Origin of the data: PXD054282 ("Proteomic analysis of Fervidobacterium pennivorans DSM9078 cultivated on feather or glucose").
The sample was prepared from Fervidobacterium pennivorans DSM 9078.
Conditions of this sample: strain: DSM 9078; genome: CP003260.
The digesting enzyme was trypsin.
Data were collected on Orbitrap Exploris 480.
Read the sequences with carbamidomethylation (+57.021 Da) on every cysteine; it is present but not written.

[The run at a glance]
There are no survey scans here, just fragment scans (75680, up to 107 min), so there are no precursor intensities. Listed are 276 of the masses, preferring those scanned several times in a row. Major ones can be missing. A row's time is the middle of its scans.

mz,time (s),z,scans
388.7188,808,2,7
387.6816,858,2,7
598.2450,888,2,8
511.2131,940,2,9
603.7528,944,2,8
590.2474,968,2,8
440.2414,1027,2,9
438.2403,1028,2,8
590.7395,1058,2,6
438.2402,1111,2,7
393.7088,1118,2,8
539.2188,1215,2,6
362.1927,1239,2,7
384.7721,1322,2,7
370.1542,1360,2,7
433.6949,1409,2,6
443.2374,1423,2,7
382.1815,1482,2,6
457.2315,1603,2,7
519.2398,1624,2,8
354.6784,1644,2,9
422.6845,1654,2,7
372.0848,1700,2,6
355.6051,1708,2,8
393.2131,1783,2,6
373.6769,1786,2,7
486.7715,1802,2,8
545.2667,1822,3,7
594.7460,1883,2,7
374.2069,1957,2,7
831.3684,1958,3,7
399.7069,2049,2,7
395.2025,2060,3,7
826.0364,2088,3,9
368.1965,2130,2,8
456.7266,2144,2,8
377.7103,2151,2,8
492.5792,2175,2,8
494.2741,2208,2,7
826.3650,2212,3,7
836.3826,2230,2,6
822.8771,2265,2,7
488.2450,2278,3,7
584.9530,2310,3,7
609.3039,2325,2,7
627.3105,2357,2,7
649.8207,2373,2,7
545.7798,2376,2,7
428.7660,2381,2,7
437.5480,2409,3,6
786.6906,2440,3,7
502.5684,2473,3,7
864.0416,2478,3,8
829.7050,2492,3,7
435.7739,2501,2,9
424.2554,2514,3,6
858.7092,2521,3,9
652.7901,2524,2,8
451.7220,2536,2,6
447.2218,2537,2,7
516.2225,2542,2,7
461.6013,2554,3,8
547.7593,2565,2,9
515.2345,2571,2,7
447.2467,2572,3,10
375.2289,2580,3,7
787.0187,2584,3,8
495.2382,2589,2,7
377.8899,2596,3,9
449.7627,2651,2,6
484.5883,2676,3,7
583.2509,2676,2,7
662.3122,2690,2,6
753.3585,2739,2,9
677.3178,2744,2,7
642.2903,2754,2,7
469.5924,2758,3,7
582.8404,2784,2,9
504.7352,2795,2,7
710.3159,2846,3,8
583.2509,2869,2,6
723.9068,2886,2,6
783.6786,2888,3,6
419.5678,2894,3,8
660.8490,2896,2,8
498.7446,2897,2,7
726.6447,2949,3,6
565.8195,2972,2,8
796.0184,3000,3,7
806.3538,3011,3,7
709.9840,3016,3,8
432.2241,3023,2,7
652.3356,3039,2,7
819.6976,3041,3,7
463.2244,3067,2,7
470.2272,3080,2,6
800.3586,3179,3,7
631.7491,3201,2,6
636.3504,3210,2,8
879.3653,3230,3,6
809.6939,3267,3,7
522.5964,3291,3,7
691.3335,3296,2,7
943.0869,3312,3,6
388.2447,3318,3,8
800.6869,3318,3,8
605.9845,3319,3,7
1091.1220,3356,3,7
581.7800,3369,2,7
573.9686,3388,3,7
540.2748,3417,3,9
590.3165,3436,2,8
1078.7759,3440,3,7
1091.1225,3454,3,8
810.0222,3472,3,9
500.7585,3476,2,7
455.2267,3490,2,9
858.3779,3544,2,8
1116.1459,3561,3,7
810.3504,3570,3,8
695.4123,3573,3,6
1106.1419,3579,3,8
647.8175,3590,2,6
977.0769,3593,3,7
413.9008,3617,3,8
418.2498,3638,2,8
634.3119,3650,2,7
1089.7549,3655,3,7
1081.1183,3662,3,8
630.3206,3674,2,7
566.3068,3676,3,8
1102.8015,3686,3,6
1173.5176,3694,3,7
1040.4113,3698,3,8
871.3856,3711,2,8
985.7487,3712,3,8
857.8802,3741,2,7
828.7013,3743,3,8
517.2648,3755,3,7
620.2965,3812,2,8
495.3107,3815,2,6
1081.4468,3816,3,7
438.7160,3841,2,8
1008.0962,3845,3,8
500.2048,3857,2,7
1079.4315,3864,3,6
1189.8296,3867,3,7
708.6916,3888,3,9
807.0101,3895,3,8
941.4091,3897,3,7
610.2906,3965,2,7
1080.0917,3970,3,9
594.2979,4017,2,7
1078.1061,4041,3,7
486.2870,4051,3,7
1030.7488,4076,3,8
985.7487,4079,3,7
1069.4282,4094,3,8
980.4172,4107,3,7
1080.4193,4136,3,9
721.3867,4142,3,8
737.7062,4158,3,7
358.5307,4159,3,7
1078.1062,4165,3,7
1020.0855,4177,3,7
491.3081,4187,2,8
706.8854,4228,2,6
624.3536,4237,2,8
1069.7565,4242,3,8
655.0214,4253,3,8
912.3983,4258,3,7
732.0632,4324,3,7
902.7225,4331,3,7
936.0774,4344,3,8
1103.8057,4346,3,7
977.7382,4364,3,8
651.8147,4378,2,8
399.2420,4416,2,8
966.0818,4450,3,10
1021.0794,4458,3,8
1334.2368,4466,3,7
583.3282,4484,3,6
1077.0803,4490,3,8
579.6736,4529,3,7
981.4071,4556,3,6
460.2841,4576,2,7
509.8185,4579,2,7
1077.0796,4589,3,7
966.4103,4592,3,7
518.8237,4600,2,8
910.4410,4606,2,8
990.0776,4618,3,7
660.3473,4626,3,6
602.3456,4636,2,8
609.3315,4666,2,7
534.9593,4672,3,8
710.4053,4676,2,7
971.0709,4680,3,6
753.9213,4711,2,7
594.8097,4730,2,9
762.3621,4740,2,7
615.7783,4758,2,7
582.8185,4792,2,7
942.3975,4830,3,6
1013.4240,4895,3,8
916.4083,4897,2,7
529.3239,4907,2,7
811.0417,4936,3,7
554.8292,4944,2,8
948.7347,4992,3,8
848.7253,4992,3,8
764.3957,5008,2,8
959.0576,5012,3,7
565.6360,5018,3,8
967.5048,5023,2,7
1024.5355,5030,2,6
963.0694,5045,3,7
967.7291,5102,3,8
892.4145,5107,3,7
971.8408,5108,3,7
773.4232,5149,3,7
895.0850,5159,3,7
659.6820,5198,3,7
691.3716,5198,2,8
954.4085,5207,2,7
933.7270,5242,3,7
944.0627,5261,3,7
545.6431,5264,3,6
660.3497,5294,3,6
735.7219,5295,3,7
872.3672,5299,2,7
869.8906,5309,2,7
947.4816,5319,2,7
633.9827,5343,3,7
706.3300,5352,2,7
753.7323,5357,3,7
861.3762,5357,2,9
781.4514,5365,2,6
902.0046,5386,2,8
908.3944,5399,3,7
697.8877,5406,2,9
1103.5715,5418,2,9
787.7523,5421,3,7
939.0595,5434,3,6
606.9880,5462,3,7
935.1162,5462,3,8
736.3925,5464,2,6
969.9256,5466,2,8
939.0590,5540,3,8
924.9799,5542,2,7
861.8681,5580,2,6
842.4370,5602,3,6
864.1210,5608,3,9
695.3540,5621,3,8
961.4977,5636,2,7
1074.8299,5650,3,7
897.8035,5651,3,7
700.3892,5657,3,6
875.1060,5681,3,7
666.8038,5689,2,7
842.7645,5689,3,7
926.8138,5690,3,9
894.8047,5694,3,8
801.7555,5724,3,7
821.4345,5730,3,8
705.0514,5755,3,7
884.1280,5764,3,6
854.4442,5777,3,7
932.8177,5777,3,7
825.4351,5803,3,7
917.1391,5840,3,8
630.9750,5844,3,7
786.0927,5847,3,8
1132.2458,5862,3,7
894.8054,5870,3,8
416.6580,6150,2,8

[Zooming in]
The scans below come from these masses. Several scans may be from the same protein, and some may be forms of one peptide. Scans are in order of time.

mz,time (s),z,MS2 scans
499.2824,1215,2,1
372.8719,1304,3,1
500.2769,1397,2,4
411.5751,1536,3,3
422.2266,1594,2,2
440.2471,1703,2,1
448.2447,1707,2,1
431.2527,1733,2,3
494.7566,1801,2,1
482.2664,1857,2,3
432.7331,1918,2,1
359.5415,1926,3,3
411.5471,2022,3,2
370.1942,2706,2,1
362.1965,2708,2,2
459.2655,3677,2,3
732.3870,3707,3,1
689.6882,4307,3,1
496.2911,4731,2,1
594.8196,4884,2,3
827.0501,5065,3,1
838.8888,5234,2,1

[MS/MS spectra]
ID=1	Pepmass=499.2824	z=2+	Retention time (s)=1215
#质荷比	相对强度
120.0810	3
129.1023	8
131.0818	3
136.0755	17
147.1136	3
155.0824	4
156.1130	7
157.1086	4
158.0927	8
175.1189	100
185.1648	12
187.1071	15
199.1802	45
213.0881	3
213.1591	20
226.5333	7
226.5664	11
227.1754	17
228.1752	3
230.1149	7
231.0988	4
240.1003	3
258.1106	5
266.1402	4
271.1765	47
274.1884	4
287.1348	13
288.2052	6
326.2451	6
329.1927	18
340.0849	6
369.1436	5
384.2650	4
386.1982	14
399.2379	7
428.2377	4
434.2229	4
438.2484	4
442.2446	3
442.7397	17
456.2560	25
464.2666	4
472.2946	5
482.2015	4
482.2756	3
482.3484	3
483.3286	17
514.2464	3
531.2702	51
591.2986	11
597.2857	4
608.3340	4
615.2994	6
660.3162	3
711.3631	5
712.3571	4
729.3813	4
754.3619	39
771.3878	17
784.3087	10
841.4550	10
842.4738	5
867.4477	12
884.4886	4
Annotated peaks:
  175.1189 y1
  771.3878 y5
  386.1982 y5++
  442.7397 y6++
  227.1754 b2
  157.1086 y1-H2O
  158.0927 y1-NH3
  428.2377 y3-NH3
  591.2986 y4-NH3
  754.3619 y5-NH3
  867.4477 y6-NH3
  434.2229 y6-NH3++
  199.1802 a2
  136.0755 imm(Y)
Match: IIYYNRR (prob. 90%)

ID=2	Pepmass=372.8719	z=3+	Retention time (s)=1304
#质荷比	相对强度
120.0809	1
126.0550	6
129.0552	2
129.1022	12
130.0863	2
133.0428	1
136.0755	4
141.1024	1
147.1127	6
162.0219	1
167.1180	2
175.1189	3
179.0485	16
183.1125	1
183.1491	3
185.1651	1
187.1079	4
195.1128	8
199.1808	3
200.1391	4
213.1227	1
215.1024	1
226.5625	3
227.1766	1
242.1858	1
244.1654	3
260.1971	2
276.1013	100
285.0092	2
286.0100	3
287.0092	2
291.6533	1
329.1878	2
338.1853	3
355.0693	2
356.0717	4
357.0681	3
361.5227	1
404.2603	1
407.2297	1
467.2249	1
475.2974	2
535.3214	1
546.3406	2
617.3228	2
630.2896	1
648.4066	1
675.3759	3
Annotated peaks:
  147.1127 y1
  404.2603 y3
  475.2974 y4
  675.3759 y6
  129.1022 y1-H2O
  130.0863 y1-NH3
  329.1878 y6-H2O++
  200.1391 a2
Match: NIDVEAATRK (prob. 80%)

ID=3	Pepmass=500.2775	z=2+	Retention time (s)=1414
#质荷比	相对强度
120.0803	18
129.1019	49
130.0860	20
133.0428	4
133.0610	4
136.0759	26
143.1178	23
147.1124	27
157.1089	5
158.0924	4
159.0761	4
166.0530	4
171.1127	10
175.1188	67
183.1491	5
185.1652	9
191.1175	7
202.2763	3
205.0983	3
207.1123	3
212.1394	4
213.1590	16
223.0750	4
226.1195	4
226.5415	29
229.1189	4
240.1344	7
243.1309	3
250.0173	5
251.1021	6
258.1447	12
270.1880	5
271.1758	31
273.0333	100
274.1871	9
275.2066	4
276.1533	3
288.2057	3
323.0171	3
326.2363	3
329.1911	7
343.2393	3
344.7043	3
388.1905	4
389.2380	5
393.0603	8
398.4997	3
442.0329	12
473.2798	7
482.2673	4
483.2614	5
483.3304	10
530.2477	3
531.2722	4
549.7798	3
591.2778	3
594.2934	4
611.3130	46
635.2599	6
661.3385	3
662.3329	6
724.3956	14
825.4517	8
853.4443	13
Annotated peaks:
  147.1124 y1
  276.1533 y2
  389.2380 y3
  270.1880 b2
  611.3130 b5
  724.3956 b6
  853.4443 b7
  129.1019 y1-H2O
  130.0860 y1-NH3
  258.1447 y2-H2O
  240.1344 b4-NH3++
Match: RLPEDIEK (prob. 95%)

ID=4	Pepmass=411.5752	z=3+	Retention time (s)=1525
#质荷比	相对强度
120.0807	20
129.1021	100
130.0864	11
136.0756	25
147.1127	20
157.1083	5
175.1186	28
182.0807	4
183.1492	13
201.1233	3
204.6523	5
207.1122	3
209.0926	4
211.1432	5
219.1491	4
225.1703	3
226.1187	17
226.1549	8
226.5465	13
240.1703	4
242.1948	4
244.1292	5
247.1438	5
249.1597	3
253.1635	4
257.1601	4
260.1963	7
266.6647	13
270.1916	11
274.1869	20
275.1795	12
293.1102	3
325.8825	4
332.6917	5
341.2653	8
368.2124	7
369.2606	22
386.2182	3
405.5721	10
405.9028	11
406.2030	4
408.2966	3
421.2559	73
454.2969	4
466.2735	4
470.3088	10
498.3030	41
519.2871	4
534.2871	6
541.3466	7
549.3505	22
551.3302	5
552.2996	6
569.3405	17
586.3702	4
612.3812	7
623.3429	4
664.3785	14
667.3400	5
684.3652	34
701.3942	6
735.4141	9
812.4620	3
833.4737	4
Annotated peaks:
  175.1186 y1
  274.1869 y2
  421.2559 y3
  549.3505 y4
  275.1795 y4++
  664.3785 y5
  332.6917 y5++
  735.4141 y6
  368.2124 y6++
  270.1916 b2
  369.2606 b3
  498.3030 b4
  569.3405 b5
  684.3652 b6
  812.4620 b7
  157.1083 y1-H2O
  257.1601 y2-NH3
  266.6647 y4-NH3++
  253.1635 b2-NH3
  551.3302 b5-H2O
  667.3400 b6-NH3
  242.1948 a2
  341.2653 a3
  470.3088 a4
  541.3466 a5
  405.5721 precursor-H2O+++
  405.9028 precursor-NH3+++
  219.1491 int. FV-CO
  244.1292 int. DK
  247.1438 int. FV
  120.0807 imm(F)
Match: RIVEADKFVR (prob. 99%)

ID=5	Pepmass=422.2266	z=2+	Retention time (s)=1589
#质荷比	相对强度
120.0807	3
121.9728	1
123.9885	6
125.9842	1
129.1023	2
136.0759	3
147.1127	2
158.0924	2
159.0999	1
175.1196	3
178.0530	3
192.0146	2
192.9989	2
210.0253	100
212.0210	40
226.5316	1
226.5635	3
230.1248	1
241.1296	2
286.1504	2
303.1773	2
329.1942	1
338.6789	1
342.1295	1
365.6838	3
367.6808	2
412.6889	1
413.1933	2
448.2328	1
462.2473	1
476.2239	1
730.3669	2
Annotated peaks:
  147.1127 y1
  730.3669 y6
  365.6838 y6++
  129.1023 y1-H2O
Match: LPEDIEK (prob. 80%)

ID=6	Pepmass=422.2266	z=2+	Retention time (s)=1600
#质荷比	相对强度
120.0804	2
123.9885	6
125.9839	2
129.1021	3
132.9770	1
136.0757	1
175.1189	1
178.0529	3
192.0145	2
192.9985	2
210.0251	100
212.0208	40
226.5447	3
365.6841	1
Annotated peaks:
  365.6841 y6++
  129.1021 y1-H2O
Match: LPEDIEK (prob. 60%)

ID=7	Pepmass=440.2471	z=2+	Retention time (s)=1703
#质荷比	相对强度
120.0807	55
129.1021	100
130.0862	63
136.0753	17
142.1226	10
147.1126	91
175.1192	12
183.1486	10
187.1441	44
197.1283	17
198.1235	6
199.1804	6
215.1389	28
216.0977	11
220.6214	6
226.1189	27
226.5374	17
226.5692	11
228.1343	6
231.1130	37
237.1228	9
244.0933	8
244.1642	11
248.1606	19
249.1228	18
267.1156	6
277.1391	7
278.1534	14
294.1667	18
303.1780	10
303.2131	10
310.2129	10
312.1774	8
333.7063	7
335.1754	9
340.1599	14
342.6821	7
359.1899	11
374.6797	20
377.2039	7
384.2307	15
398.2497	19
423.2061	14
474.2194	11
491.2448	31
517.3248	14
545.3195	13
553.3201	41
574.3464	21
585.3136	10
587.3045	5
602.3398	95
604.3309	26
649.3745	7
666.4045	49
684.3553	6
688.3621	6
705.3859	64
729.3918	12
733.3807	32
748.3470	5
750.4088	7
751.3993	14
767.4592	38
Annotated peaks:
  147.1126 y1
  278.1534 y2
  335.1754 y3
  398.2497 b4
  545.3195 b5
  602.3398 b6
  733.3807 b7
  129.1021 y1-H2O
  130.0862 y1-NH3
  585.3136 b6-NH3
  517.3248 a5
  574.3464 a6
  705.3859 a7
  120.0807 imm(F)
Match: RALGFGMK (prob. 95%)

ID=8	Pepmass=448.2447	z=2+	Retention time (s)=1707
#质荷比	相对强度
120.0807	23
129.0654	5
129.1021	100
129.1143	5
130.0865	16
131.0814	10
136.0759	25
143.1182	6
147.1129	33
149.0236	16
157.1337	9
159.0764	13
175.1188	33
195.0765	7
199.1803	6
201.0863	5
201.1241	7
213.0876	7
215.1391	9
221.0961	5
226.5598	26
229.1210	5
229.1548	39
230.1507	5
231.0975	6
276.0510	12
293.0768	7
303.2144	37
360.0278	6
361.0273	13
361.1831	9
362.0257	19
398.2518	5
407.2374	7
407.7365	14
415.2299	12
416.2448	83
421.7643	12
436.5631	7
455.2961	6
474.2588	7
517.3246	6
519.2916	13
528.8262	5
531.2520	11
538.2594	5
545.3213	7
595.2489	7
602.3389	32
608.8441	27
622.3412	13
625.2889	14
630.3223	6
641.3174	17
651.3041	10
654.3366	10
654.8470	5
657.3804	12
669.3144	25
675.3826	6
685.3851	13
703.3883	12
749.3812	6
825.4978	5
Relative to scan 7, this peptide measures about 16.00 Da heavier. The peaks in common include scan 7's b4, b5, b6 and y1. Moved by the same mass: that scan's b7 to 749.3812.
Annotated peaks:
  147.1129 y1
  398.2518 b4
  545.3213 b5
  602.3389 b6
  749.3812 b7
  129.1021 y1-H2O
  130.0865 y1-NH3
  230.1507 y2-CH4SO
  675.3826 y7-CH4SO
  129.1143 a1
  517.3246 a5
  416.2448 precursor-CH4SO++
  120.0807 imm(F)
Match: RALGFGM(+15.99)K (prob. 90%)

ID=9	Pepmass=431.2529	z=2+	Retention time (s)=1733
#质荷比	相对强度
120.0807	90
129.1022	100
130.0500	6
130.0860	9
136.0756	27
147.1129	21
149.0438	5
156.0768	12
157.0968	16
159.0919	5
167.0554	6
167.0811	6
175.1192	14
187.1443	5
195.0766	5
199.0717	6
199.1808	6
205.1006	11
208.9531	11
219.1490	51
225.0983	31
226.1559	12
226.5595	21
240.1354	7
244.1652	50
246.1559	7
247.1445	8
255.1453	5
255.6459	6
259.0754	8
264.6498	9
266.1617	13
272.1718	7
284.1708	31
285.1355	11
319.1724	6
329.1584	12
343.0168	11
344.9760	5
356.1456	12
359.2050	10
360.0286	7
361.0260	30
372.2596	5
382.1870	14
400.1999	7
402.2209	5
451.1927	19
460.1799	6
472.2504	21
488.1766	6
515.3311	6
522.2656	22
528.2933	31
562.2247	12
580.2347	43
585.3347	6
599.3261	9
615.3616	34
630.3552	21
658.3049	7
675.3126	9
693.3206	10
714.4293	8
Annotated peaks:
  147.1129 y1
  244.1652 y2
  372.2596 y3
  615.3616 y5
  714.4293 y6
  247.1445 b2
  129.1022 y1-H2O
  130.0860 y1-NH3
  226.1559 y2-H2O
  219.1490 a2
  120.0807 imm(F)
  159.0919 imm(W)
Match: FVGWKPK (prob. 75%)
Further peaks fit a co-eluting peptide: HSPEELAPFHK [z=3] - b2 225.0983, y2 284.1708, b4 451.1927, y4 528.2933, b5 580.2347, y5 599.3261, b6 693.3206

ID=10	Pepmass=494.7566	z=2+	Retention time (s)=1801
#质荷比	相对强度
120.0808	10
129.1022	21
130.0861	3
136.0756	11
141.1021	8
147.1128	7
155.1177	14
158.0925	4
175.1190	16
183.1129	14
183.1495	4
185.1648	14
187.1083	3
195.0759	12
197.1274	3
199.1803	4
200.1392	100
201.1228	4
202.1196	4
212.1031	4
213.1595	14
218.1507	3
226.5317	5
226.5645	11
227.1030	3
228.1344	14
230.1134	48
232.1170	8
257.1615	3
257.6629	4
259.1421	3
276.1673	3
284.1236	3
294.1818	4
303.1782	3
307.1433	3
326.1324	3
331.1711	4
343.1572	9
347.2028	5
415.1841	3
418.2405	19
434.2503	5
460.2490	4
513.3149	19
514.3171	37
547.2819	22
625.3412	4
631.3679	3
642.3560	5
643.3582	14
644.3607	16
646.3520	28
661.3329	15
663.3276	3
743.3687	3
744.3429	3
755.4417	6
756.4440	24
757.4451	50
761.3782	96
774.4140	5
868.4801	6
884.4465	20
Annotated peaks:
  175.1190 y1
  276.1673 y2
  347.2028 y3
  418.2405 y4
  547.2819 y5
  646.3520 y6
  761.3782 y7
  228.1344 b2
  343.1572 b3
  158.0925 y1-NH3
  259.1421 y2-NH3
  743.3687 y7-H2O
  326.1324 b3-NH3
  200.1392 a2
  415.1841 int. DVEA
Match: NIDVEAATR (prob. 99%)

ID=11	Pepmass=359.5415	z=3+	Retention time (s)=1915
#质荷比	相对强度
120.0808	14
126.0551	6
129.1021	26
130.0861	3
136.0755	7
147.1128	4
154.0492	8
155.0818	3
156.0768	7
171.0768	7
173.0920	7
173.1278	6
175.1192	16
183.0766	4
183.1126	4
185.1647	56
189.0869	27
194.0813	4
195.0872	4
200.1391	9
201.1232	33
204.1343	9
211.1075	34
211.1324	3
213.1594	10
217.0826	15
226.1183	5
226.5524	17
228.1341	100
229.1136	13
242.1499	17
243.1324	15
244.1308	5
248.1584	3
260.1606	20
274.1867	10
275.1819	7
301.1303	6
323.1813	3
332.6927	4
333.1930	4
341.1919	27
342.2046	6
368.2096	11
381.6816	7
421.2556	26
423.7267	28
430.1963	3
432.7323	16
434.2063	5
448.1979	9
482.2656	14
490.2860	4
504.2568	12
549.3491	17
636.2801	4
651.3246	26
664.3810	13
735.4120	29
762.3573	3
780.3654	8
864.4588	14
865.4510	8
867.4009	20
Relative to scan 4, this peptide measures about 156.10 Da lighter. Shared peaks include scan 4's y2, y3, y4, y4++, y5, y5++, y6 and y6++. Moved by the same mass: scan 4's b3 to 213.1594 (b2 here), b4 to 342.2046 (b3 here).
Annotated peaks:
  175.1192 y1
  274.1867 y2
  421.2556 y3
  211.1324 y3++
  549.3491 y4
  275.1819 y4++
  664.3810 y5
  332.6927 y5++
  735.4120 y6
  368.2096 y6++
  864.4588 y7
  432.7323 y7++
  482.2656 y8++
  213.1594 b2
  342.2046 b3
  423.7267 y7-H2O++
  185.1647 a2
  120.0808 imm(F)
Match: IVEADKFVR (prob. 99%)
Further peaks fit a co-eluting peptide: VLSEFYHGK [z=3] - y1 147.1128, y2 204.1343, y3 341.1919, y4 504.2568, y5 651.3246, y6 780.3654, y7 867.4009

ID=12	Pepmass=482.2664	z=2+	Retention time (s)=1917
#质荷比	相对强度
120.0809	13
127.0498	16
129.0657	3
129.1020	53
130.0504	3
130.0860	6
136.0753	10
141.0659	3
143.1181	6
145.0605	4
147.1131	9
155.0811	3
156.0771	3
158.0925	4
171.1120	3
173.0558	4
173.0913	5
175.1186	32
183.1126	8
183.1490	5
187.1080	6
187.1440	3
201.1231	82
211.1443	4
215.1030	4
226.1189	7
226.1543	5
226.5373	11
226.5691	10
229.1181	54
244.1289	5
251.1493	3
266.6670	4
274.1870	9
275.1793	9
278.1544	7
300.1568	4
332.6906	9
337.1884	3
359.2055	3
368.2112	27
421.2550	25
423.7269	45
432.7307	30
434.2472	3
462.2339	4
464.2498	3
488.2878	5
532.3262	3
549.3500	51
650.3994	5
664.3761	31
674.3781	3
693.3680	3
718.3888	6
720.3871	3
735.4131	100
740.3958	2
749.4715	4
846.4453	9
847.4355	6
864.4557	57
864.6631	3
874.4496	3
Compared with scan 11, the neutral mass is about 113.08 Da lighter. Recurring here: that scan's y4, y4++, y5, y5++, y6, y6++, y7 and y7++. Shifted by that mass: that scan's b3 to 229.1181 (b2 here).
Annotated peaks:
  175.1186 y1
  274.1870 y2
  421.2550 y3
  549.3500 y4
  275.1793 y4++
  664.3761 y5
  332.6906 y5++
  735.4131 y6
  368.2112 y6++
  864.4557 y7
  432.7307 y7++
  229.1181 b2
  300.1568 b3
  158.0925 y1-NH3
  532.3262 y4-NH3
  266.6670 y4-NH3++
  718.3888 y6-NH3
  359.2055 y6-H2O++
  846.4453 y7-H2O
  847.4355 y7-NH3
  423.7269 y7-H2O++
  201.1231 a2
  244.1289 int. DK
  462.2339 int. ADKF
  120.0809 imm(F)
Match: VEADKFVR (prob. 99%)

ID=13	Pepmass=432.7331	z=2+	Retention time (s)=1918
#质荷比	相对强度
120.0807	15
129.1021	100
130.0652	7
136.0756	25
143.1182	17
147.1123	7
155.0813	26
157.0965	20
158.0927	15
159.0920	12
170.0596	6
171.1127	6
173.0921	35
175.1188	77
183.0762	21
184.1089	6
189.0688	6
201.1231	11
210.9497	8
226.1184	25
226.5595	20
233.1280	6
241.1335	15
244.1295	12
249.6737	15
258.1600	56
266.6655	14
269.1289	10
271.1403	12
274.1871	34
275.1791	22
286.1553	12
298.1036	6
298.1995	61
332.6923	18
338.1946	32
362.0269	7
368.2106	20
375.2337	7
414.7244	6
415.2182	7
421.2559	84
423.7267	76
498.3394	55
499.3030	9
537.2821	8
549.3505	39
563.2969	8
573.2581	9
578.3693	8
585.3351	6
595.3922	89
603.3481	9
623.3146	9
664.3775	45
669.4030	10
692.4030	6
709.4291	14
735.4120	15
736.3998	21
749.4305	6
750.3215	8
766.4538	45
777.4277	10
Compared with scan 12, this peptide measures about 99.07 Da lighter. Recurring here: that scan's y2, y3, y4, y4++, y5, y5++, y6 and y6++.
Annotated peaks:
  175.1188 y1
  274.1871 y2
  421.2559 y3
  549.3505 y4
  275.1791 y4++
  664.3775 y5
  332.6923 y5++
  735.4120 y6
  368.2106 y6++
  158.0927 y1-NH3
  266.6655 y4-NH3++
  183.0762 b2-H2O
  298.1036 b3-H2O
  173.0921 a2
  423.7267 precursor-H2O++
  120.0807 imm(F)
Match: EADKFVR (prob. 99%)

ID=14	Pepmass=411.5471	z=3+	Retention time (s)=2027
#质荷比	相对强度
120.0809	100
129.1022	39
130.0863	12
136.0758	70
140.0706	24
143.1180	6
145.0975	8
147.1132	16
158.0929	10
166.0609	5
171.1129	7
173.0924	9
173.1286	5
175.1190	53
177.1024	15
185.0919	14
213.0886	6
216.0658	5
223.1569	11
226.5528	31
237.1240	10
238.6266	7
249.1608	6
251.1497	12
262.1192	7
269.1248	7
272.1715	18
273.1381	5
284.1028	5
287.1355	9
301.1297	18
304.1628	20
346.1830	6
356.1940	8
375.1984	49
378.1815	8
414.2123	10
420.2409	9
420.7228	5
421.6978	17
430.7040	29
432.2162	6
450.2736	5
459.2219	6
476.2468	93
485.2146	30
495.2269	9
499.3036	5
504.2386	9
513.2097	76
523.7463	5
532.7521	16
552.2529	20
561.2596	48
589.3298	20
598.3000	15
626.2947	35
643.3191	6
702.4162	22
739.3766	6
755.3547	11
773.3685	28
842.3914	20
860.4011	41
Annotated peaks:
  175.1190 y1
  304.1628 y2
  375.1984 y3
  476.2468 y4
  238.6266 y4++
  589.3298 y5
  702.4162 y6
  420.2409 y7++
  158.0929 y1-NH3
  287.1355 y2-NH3
  459.2219 y4-NH3
  213.0886 b2-H2O
  513.2097 b4-H2O
  626.2947 b5-H2O
  739.3766 b6-H2O
  414.2123 int. YHL
  136.0758 imm(Y)
Match: ETYHLITAER (prob. 99%)

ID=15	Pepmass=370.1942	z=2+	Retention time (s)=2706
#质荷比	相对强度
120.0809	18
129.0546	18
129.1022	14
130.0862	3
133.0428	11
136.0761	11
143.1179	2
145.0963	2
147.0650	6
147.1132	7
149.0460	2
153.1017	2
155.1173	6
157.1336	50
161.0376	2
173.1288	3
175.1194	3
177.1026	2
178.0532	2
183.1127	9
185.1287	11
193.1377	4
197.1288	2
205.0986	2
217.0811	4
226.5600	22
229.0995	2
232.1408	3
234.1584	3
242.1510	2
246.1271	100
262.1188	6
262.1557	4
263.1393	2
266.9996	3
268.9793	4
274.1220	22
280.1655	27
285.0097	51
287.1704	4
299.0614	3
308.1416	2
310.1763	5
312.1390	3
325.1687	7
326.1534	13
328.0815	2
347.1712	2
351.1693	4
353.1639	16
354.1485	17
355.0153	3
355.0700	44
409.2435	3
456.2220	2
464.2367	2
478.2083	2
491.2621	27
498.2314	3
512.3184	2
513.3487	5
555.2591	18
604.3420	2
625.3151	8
Annotated peaks:
  147.1132 y1
  351.1693 y3
  498.2314 y4
  555.2591 y5
  185.1287 b2
  242.1510 b3
  129.1022 y1-H2O
  130.0862 y1-NH3
  287.1704 y3-CH4SO
  491.2621 y5-CH4SO
  604.3420 y6-CH4SO
  157.1336 a2
  120.0809 imm(F)
Match: ALGFGM(+15.99)K (prob. 98%)

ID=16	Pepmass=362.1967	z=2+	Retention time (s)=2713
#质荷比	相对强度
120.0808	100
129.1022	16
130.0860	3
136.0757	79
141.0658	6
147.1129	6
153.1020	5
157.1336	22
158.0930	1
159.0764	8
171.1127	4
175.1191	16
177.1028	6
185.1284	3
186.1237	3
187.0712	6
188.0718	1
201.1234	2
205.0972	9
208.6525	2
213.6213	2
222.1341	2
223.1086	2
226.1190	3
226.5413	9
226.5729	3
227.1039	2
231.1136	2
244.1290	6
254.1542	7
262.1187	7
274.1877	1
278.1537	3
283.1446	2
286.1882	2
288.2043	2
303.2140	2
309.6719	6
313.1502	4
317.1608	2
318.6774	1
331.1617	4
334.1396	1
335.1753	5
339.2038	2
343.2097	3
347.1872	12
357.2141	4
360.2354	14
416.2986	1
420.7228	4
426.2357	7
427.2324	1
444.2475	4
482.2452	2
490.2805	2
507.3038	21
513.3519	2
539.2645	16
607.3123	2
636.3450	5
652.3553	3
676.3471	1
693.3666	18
Relative to scan 15, the neutral mass is about 16.00 Da lighter. Shared peaks include that scan's b2 and y1. Moved by the same mass: scan 15's y3 to 335.1753, y4 to 482.2452, y5 to 539.2645.
Annotated peaks:
  147.1129 y1
  278.1537 y2
  335.1753 y3
  482.2452 y4
  539.2645 y5
  652.3553 y6
  185.1284 b2
  129.1022 y1-H2O
  130.0860 y1-NH3
  157.1336 a2
  262.1187 int. GFG
  120.0808 imm(F)
Match: ALGFGMK (prob. 99%)

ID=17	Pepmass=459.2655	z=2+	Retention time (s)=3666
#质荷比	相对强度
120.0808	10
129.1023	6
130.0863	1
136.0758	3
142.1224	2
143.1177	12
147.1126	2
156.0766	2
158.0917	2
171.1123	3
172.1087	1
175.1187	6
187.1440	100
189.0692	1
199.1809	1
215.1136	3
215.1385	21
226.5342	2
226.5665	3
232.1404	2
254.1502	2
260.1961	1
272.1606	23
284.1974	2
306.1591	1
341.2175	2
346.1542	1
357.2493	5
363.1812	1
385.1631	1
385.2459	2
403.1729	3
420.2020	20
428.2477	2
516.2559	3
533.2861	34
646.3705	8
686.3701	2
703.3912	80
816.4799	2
Annotated peaks:
  175.1187 y1
  232.1404 y2
  363.1812 y3
  420.2020 y4
  533.2861 y5
  646.3705 y6
  703.3912 y7
  816.4799 y8
  215.1385 b2
  272.1606 b3
  385.2459 b4
  158.0917 y1-NH3
  215.1136 y2-NH3
  346.1542 y3-NH3
  403.1729 y4-NH3
  516.2559 y5-NH3
  686.3701 y7-NH3
  254.1502 b3-H2O
  187.1440 a2
  357.2493 a4
  143.1177 int. LG-CO
  171.1123 int. LG
  189.0692 int. GM
  284.1974 int. LGI
  341.2175 int. GIIG
Match: TLGIIGMGR (prob. 99%)

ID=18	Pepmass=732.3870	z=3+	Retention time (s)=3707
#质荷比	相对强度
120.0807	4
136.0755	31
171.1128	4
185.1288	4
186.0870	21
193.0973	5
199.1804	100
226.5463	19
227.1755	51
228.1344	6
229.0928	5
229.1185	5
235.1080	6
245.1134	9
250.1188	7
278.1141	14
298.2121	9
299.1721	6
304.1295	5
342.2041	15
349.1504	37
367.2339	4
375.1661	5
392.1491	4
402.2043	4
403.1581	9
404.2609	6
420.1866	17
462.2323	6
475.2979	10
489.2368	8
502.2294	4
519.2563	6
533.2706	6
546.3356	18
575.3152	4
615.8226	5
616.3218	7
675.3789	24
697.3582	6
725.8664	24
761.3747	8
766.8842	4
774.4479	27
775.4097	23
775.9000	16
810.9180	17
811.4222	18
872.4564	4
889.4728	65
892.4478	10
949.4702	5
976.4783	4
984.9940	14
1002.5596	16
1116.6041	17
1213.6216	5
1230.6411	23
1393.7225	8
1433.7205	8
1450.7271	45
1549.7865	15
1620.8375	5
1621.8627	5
Annotated peaks:
  404.2609 y3
  475.2979 y4
  546.3356 y5
  675.3789 y6
  774.4479 y7
  889.4728 y8
  1002.5596 y9
  1116.6041 y10
  1230.6411 y11
  615.8226 y11++
  1393.7225 y12
  697.3582 y12++
  1450.7271 y13
  725.8664 y13++
  1549.7865 y14
  775.4097 y14++
  1620.8375 y15
  810.9180 y15++
  892.4478 y16++
  949.4702 y17++
  984.9940 y18++
  227.1755 b2
  298.2121 b3
  575.3152 b5
  872.4564 y8-NH3
  1213.6216 y11-NH3
  1433.7205 y13-NH3
  766.8842 y14-NH3++
  976.4783 y18-NH3++
  199.1804 a2
  171.1128 int. AV
  185.1288 int. IA
  186.0870 int. AN
  228.1344 int. NI
  229.0928 int. NN
  229.1185 int. ID
  235.1080 int. YA
  250.1188 int. NY-CO
  278.1141 int. NY
  299.1721 int. IAN
  349.1504 int. ANY
  420.1866 int. ANYA
  462.2323 int. IANY
  136.0755 imm(Y)
  616.3218 y11++ 13C
  811.4222 y15++ 13C
Match: IIANYAVGYNNIDVEAATRK (prob. 99%)

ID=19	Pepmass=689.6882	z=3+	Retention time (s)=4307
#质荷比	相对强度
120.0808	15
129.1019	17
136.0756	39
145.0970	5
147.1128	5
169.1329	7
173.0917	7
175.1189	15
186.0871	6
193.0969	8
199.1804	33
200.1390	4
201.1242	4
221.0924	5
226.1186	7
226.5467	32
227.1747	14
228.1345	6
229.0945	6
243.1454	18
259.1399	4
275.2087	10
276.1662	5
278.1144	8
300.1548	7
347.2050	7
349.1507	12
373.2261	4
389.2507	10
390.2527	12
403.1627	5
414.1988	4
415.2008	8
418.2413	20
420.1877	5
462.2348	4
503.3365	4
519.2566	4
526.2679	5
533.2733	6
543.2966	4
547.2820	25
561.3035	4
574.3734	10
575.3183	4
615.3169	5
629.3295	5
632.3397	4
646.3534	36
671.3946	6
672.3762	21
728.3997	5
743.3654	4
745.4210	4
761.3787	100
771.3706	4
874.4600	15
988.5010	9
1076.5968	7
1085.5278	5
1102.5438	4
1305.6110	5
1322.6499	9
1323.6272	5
Relative to scan 18, the neutral mass is about 128.10 Da lighter. Recurring here: that scan's b2 and b5. Shifted by that mass: scan 18's y3 to 276.1662 (y2 here), y4 to 347.2050 (y3 here), y5 to 418.2413 (y4 here), y6 to 547.2820 (y5 here), y8 to 761.3787 (y7 here).
Annotated peaks:
  175.1189 y1
  276.1662 y2
  347.2050 y3
  418.2413 y4
  547.2820 y5
  761.3787 y7
  874.4600 y8
  988.5010 y9
  1102.5438 y10
  227.1747 b2
  575.3183 b5
  646.3534 b6
  745.4210 b7
  259.1399 y2-NH3
  743.3654 y7-H2O
  1085.5278 y10-NH3
  1305.6110 y12-NH3
  629.3295 b6-NH3
  728.3997 b7-NH3
  199.1804 a2
  145.0970 int. AT-CO
  173.0917 int. AT
  186.0871 int. AN
  193.0969 int. GY-CO
  200.1390 int. NI-CO
  221.0924 int. GY
  228.1345 int. NI
  229.0945 int. NN
  278.1144 int. NY
  300.1548 int. VEA
  349.1507 int. ANY
  420.1877 int. ANYA
  462.2348 int. IANY
  136.0756 imm(Y)
Match: IIANYAVGYNNIDVEAATR (prob. 99%)

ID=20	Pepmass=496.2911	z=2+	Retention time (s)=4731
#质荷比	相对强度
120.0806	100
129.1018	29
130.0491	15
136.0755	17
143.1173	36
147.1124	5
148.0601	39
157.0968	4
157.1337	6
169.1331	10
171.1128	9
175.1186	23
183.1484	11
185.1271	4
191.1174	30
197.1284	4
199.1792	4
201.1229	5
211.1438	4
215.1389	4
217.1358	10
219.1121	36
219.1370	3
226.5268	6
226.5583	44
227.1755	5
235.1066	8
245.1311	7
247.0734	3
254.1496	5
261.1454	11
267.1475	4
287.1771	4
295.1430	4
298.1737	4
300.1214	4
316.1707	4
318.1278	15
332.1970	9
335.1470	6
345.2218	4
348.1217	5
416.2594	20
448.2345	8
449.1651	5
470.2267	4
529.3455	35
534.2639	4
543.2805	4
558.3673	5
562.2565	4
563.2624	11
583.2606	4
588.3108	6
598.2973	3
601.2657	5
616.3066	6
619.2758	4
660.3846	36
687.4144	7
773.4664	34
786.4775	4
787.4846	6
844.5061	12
Annotated peaks:
  175.1186 y1
  345.2218 y3
  416.2594 y4
  529.3455 y5
  660.3846 y6
  773.4664 y7
  844.5061 y8
  219.1121 b2
  332.1970 b3
  191.1174 a2
  143.1173 int. AV-CO
  157.1337 int. AL-CO
  171.1128 int. AV
  185.1271 int. AL
  217.1358 int. LM-CO
  245.1311 int. LM
  316.1707 int. ALM
  120.0806 imm(F)
Match: FALMLAVAR (prob. 99%)

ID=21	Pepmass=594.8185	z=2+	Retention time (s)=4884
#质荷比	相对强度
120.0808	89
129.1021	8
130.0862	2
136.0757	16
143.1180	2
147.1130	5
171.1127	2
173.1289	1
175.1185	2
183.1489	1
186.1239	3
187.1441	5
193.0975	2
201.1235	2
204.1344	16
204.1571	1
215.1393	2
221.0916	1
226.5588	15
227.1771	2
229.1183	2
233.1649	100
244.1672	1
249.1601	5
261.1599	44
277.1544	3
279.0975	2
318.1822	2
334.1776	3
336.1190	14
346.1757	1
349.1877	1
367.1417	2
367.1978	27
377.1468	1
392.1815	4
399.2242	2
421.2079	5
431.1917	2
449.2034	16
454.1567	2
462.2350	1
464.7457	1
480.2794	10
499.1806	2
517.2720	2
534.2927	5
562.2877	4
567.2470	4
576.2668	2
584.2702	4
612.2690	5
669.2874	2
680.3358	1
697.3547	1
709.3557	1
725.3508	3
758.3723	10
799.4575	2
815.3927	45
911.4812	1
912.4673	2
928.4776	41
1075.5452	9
Annotated peaks:
  147.1130 y1
  204.1344 y2
  367.1978 y3
  480.2794 y4
  758.3723 y6
  815.3927 y7
  928.4776 y8
  464.7457 y8++
  1075.5452 y9
  261.1599 b2
  709.3557 b6
  129.1021 y1-H2O
  130.0862 y1-NH3
  186.1239 y2-H2O
  349.1877 y3-H2O
  233.1649 a2
  143.1180 int. LG-CO
  171.1127 int. LG
  193.0975 int. GY-CO
  201.1235 int. DL-CO
  221.0916 int. GY
  229.1183 int. DL
  249.1601 int. LY-CO
  277.1544 int. LY
  279.0975 int. YD
  318.1822 int. FLG
  334.1776 int. LGY
  336.1190 int. GYD
  392.1815 int. YDL
  449.2034 int. LGYD
  120.0808 imm(F)
  136.0757 imm(Y)
Match: LFLGYDLYGK (prob. 99%)

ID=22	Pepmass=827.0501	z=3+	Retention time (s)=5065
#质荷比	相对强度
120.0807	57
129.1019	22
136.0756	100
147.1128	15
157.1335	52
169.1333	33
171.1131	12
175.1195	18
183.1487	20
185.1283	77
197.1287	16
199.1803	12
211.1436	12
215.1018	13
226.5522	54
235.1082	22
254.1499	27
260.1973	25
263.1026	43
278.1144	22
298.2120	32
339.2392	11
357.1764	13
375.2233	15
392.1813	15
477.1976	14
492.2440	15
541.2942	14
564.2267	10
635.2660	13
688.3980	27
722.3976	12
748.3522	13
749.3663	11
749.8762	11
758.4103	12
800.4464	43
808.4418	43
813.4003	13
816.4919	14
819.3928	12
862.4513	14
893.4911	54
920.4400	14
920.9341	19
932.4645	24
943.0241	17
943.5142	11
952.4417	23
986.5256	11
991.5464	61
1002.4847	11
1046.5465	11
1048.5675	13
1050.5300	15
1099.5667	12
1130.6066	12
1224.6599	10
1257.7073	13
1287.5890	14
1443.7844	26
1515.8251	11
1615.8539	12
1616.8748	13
Annotated peaks:
  175.1195 y1
  1050.5300 y8
  813.4003 y13++
  952.4417 y15++
  263.1026 b2
  477.1976 b4
  932.4645 y7-NH3
  986.5256 y8-CH4SO
  920.4400 y15-CH4SO++
  235.1082 a2
  120.0807 imm(F)
  136.0756 imm(Y)
  920.9341 y15-CH4SO++ 13C
Match: FDVDVYDGEEFLTKEQM(+15.99)LER (prob. 90%)

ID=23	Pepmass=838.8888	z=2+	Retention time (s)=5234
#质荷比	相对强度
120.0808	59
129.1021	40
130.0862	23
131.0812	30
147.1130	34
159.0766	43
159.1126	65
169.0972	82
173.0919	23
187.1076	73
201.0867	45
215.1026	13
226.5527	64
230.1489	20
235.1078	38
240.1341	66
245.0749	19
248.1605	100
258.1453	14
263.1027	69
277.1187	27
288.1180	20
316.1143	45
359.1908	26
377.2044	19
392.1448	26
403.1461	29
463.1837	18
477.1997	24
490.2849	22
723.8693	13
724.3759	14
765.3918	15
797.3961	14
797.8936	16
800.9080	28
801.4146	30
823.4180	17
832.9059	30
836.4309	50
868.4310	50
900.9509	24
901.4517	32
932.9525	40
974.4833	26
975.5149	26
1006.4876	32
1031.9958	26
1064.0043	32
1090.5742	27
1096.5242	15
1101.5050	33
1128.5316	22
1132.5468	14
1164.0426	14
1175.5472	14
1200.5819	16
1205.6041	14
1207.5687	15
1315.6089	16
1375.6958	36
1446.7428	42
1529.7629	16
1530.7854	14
Against scan 22, this peptide measures about 802.37 Da lighter. Recurring here: that scan's b2 and b4. Moved by the same mass: scan 22's y8 to 248.1605 (y2 here).
Annotated peaks:
  147.1130 y1
  248.1605 y2
  823.4180 y7
  1101.5050 y9
  1200.5819 y10
  1315.6089 y11
  263.1027 b2
  477.1997 b4
  129.1021 y1-H2O
  130.0862 y1-NH3
  230.1489 y2-H2O
  235.1078 a2
  316.1143 int. GEE
  463.1837 int. GEEF
  120.0808 imm(F)
Match: FDVDVYDGEEFLTK (prob. 99%)
Further peaks fit a co-eluting peptide: VSAEDFEAAM(+15.99)AGLDDRLSELETK [z=3] - b2 187.1076, b3 258.1453, y3 377.2044, y4 490.2849, y9 1090.5742, y10 1205.6041, y13 1446.7428

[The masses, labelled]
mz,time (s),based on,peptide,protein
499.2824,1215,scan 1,IIYYNRR,Lactate dehydrogenase-like oxidoreductase (H9UB98)
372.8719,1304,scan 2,NIDVEAATRK (uncertain),"Lactate dehydrogenase-like oxidoreductase (H9UB98), if the peptide is right"
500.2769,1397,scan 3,RLPEDIEK,Lactate dehydrogenase-like oxidoreductase (H9UB98)
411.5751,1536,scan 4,RIVEADKFVR,Lactate dehydrogenase-like oxidoreductase (H9UB98)
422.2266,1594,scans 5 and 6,LPEDIEK (uncertain),"Lactate dehydrogenase-like oxidoreductase (H9UB98), if the peptide is right"
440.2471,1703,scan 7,RALGFGMK,Lactate dehydrogenase-like oxidoreductase (H9UB98)
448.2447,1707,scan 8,RALGFGM(+15.99)K,Lactate dehydrogenase-like oxidoreductase (H9UB98)
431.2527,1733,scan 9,FVGWKPK (uncertain),"Lactate dehydrogenase-like oxidoreductase (H9UB98), if the peptide is right"
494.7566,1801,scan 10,NIDVEAATR,Lactate dehydrogenase-like oxidoreductase (H9UB98)
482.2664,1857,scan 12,VEADKFVR,Lactate dehydrogenase-like oxidoreductase (H9UB98)
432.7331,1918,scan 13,EADKFVR,Lactate dehydrogenase-like oxidoreductase (H9UB98)
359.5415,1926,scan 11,IVEADKFVR,Lactate dehydrogenase-like oxidoreductase (H9UB98)
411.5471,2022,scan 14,ETYHLITAER,Lactate dehydrogenase-like oxidoreductase (H9UB98)
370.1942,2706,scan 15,ALGFGM(+15.99)K,Lactate dehydrogenase-like oxidoreductase (H9UB98)
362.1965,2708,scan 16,ALGFGMK,Lactate dehydrogenase-like oxidoreductase (H9UB98)
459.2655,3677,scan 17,TLGIIGMGR,Lactate dehydrogenase-like oxidoreductase (H9UB98)
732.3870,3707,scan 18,IIANYAVGYNNIDVEAATRK,Lactate dehydrogenase-like oxidoreductase (H9UB98)
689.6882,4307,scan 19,IIANYAVGYNNIDVEAATR,Lactate dehydrogenase-like oxidoreductase (H9UB98)
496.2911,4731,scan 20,FALMLAVAR,Lactate dehydrogenase-like oxidoreductase (H9UB98)
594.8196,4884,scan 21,LFLGYDLYGK,Lactate dehydrogenase-like oxidoreductase (H9UB98)
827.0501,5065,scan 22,FDVDVYDGEEFLTKEQM(+15.99)LER,Lactate dehydrogenase-like oxidoreductase (H9UB98)
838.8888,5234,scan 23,FDVDVYDGEEFLTK,Lactate dehydrogenase-like oxidoreductase (H9UB98)

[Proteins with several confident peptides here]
- Scans 1, 3, 4, 7, 8, 10, 11, 12, 13, 14, 15, 16, 17, 18, 19, 20, 21, 22 and 23: 17 peptides of Lactate dehydrogenase-like oxidoreductase (Ferpe_0663, H9UB98). These scans cover residues 26-45, 73-92, 112-130, 141-159, 167-189 and 217-226 of its 331 residues. Scans 2, 5, 6 and 9 may belong here too.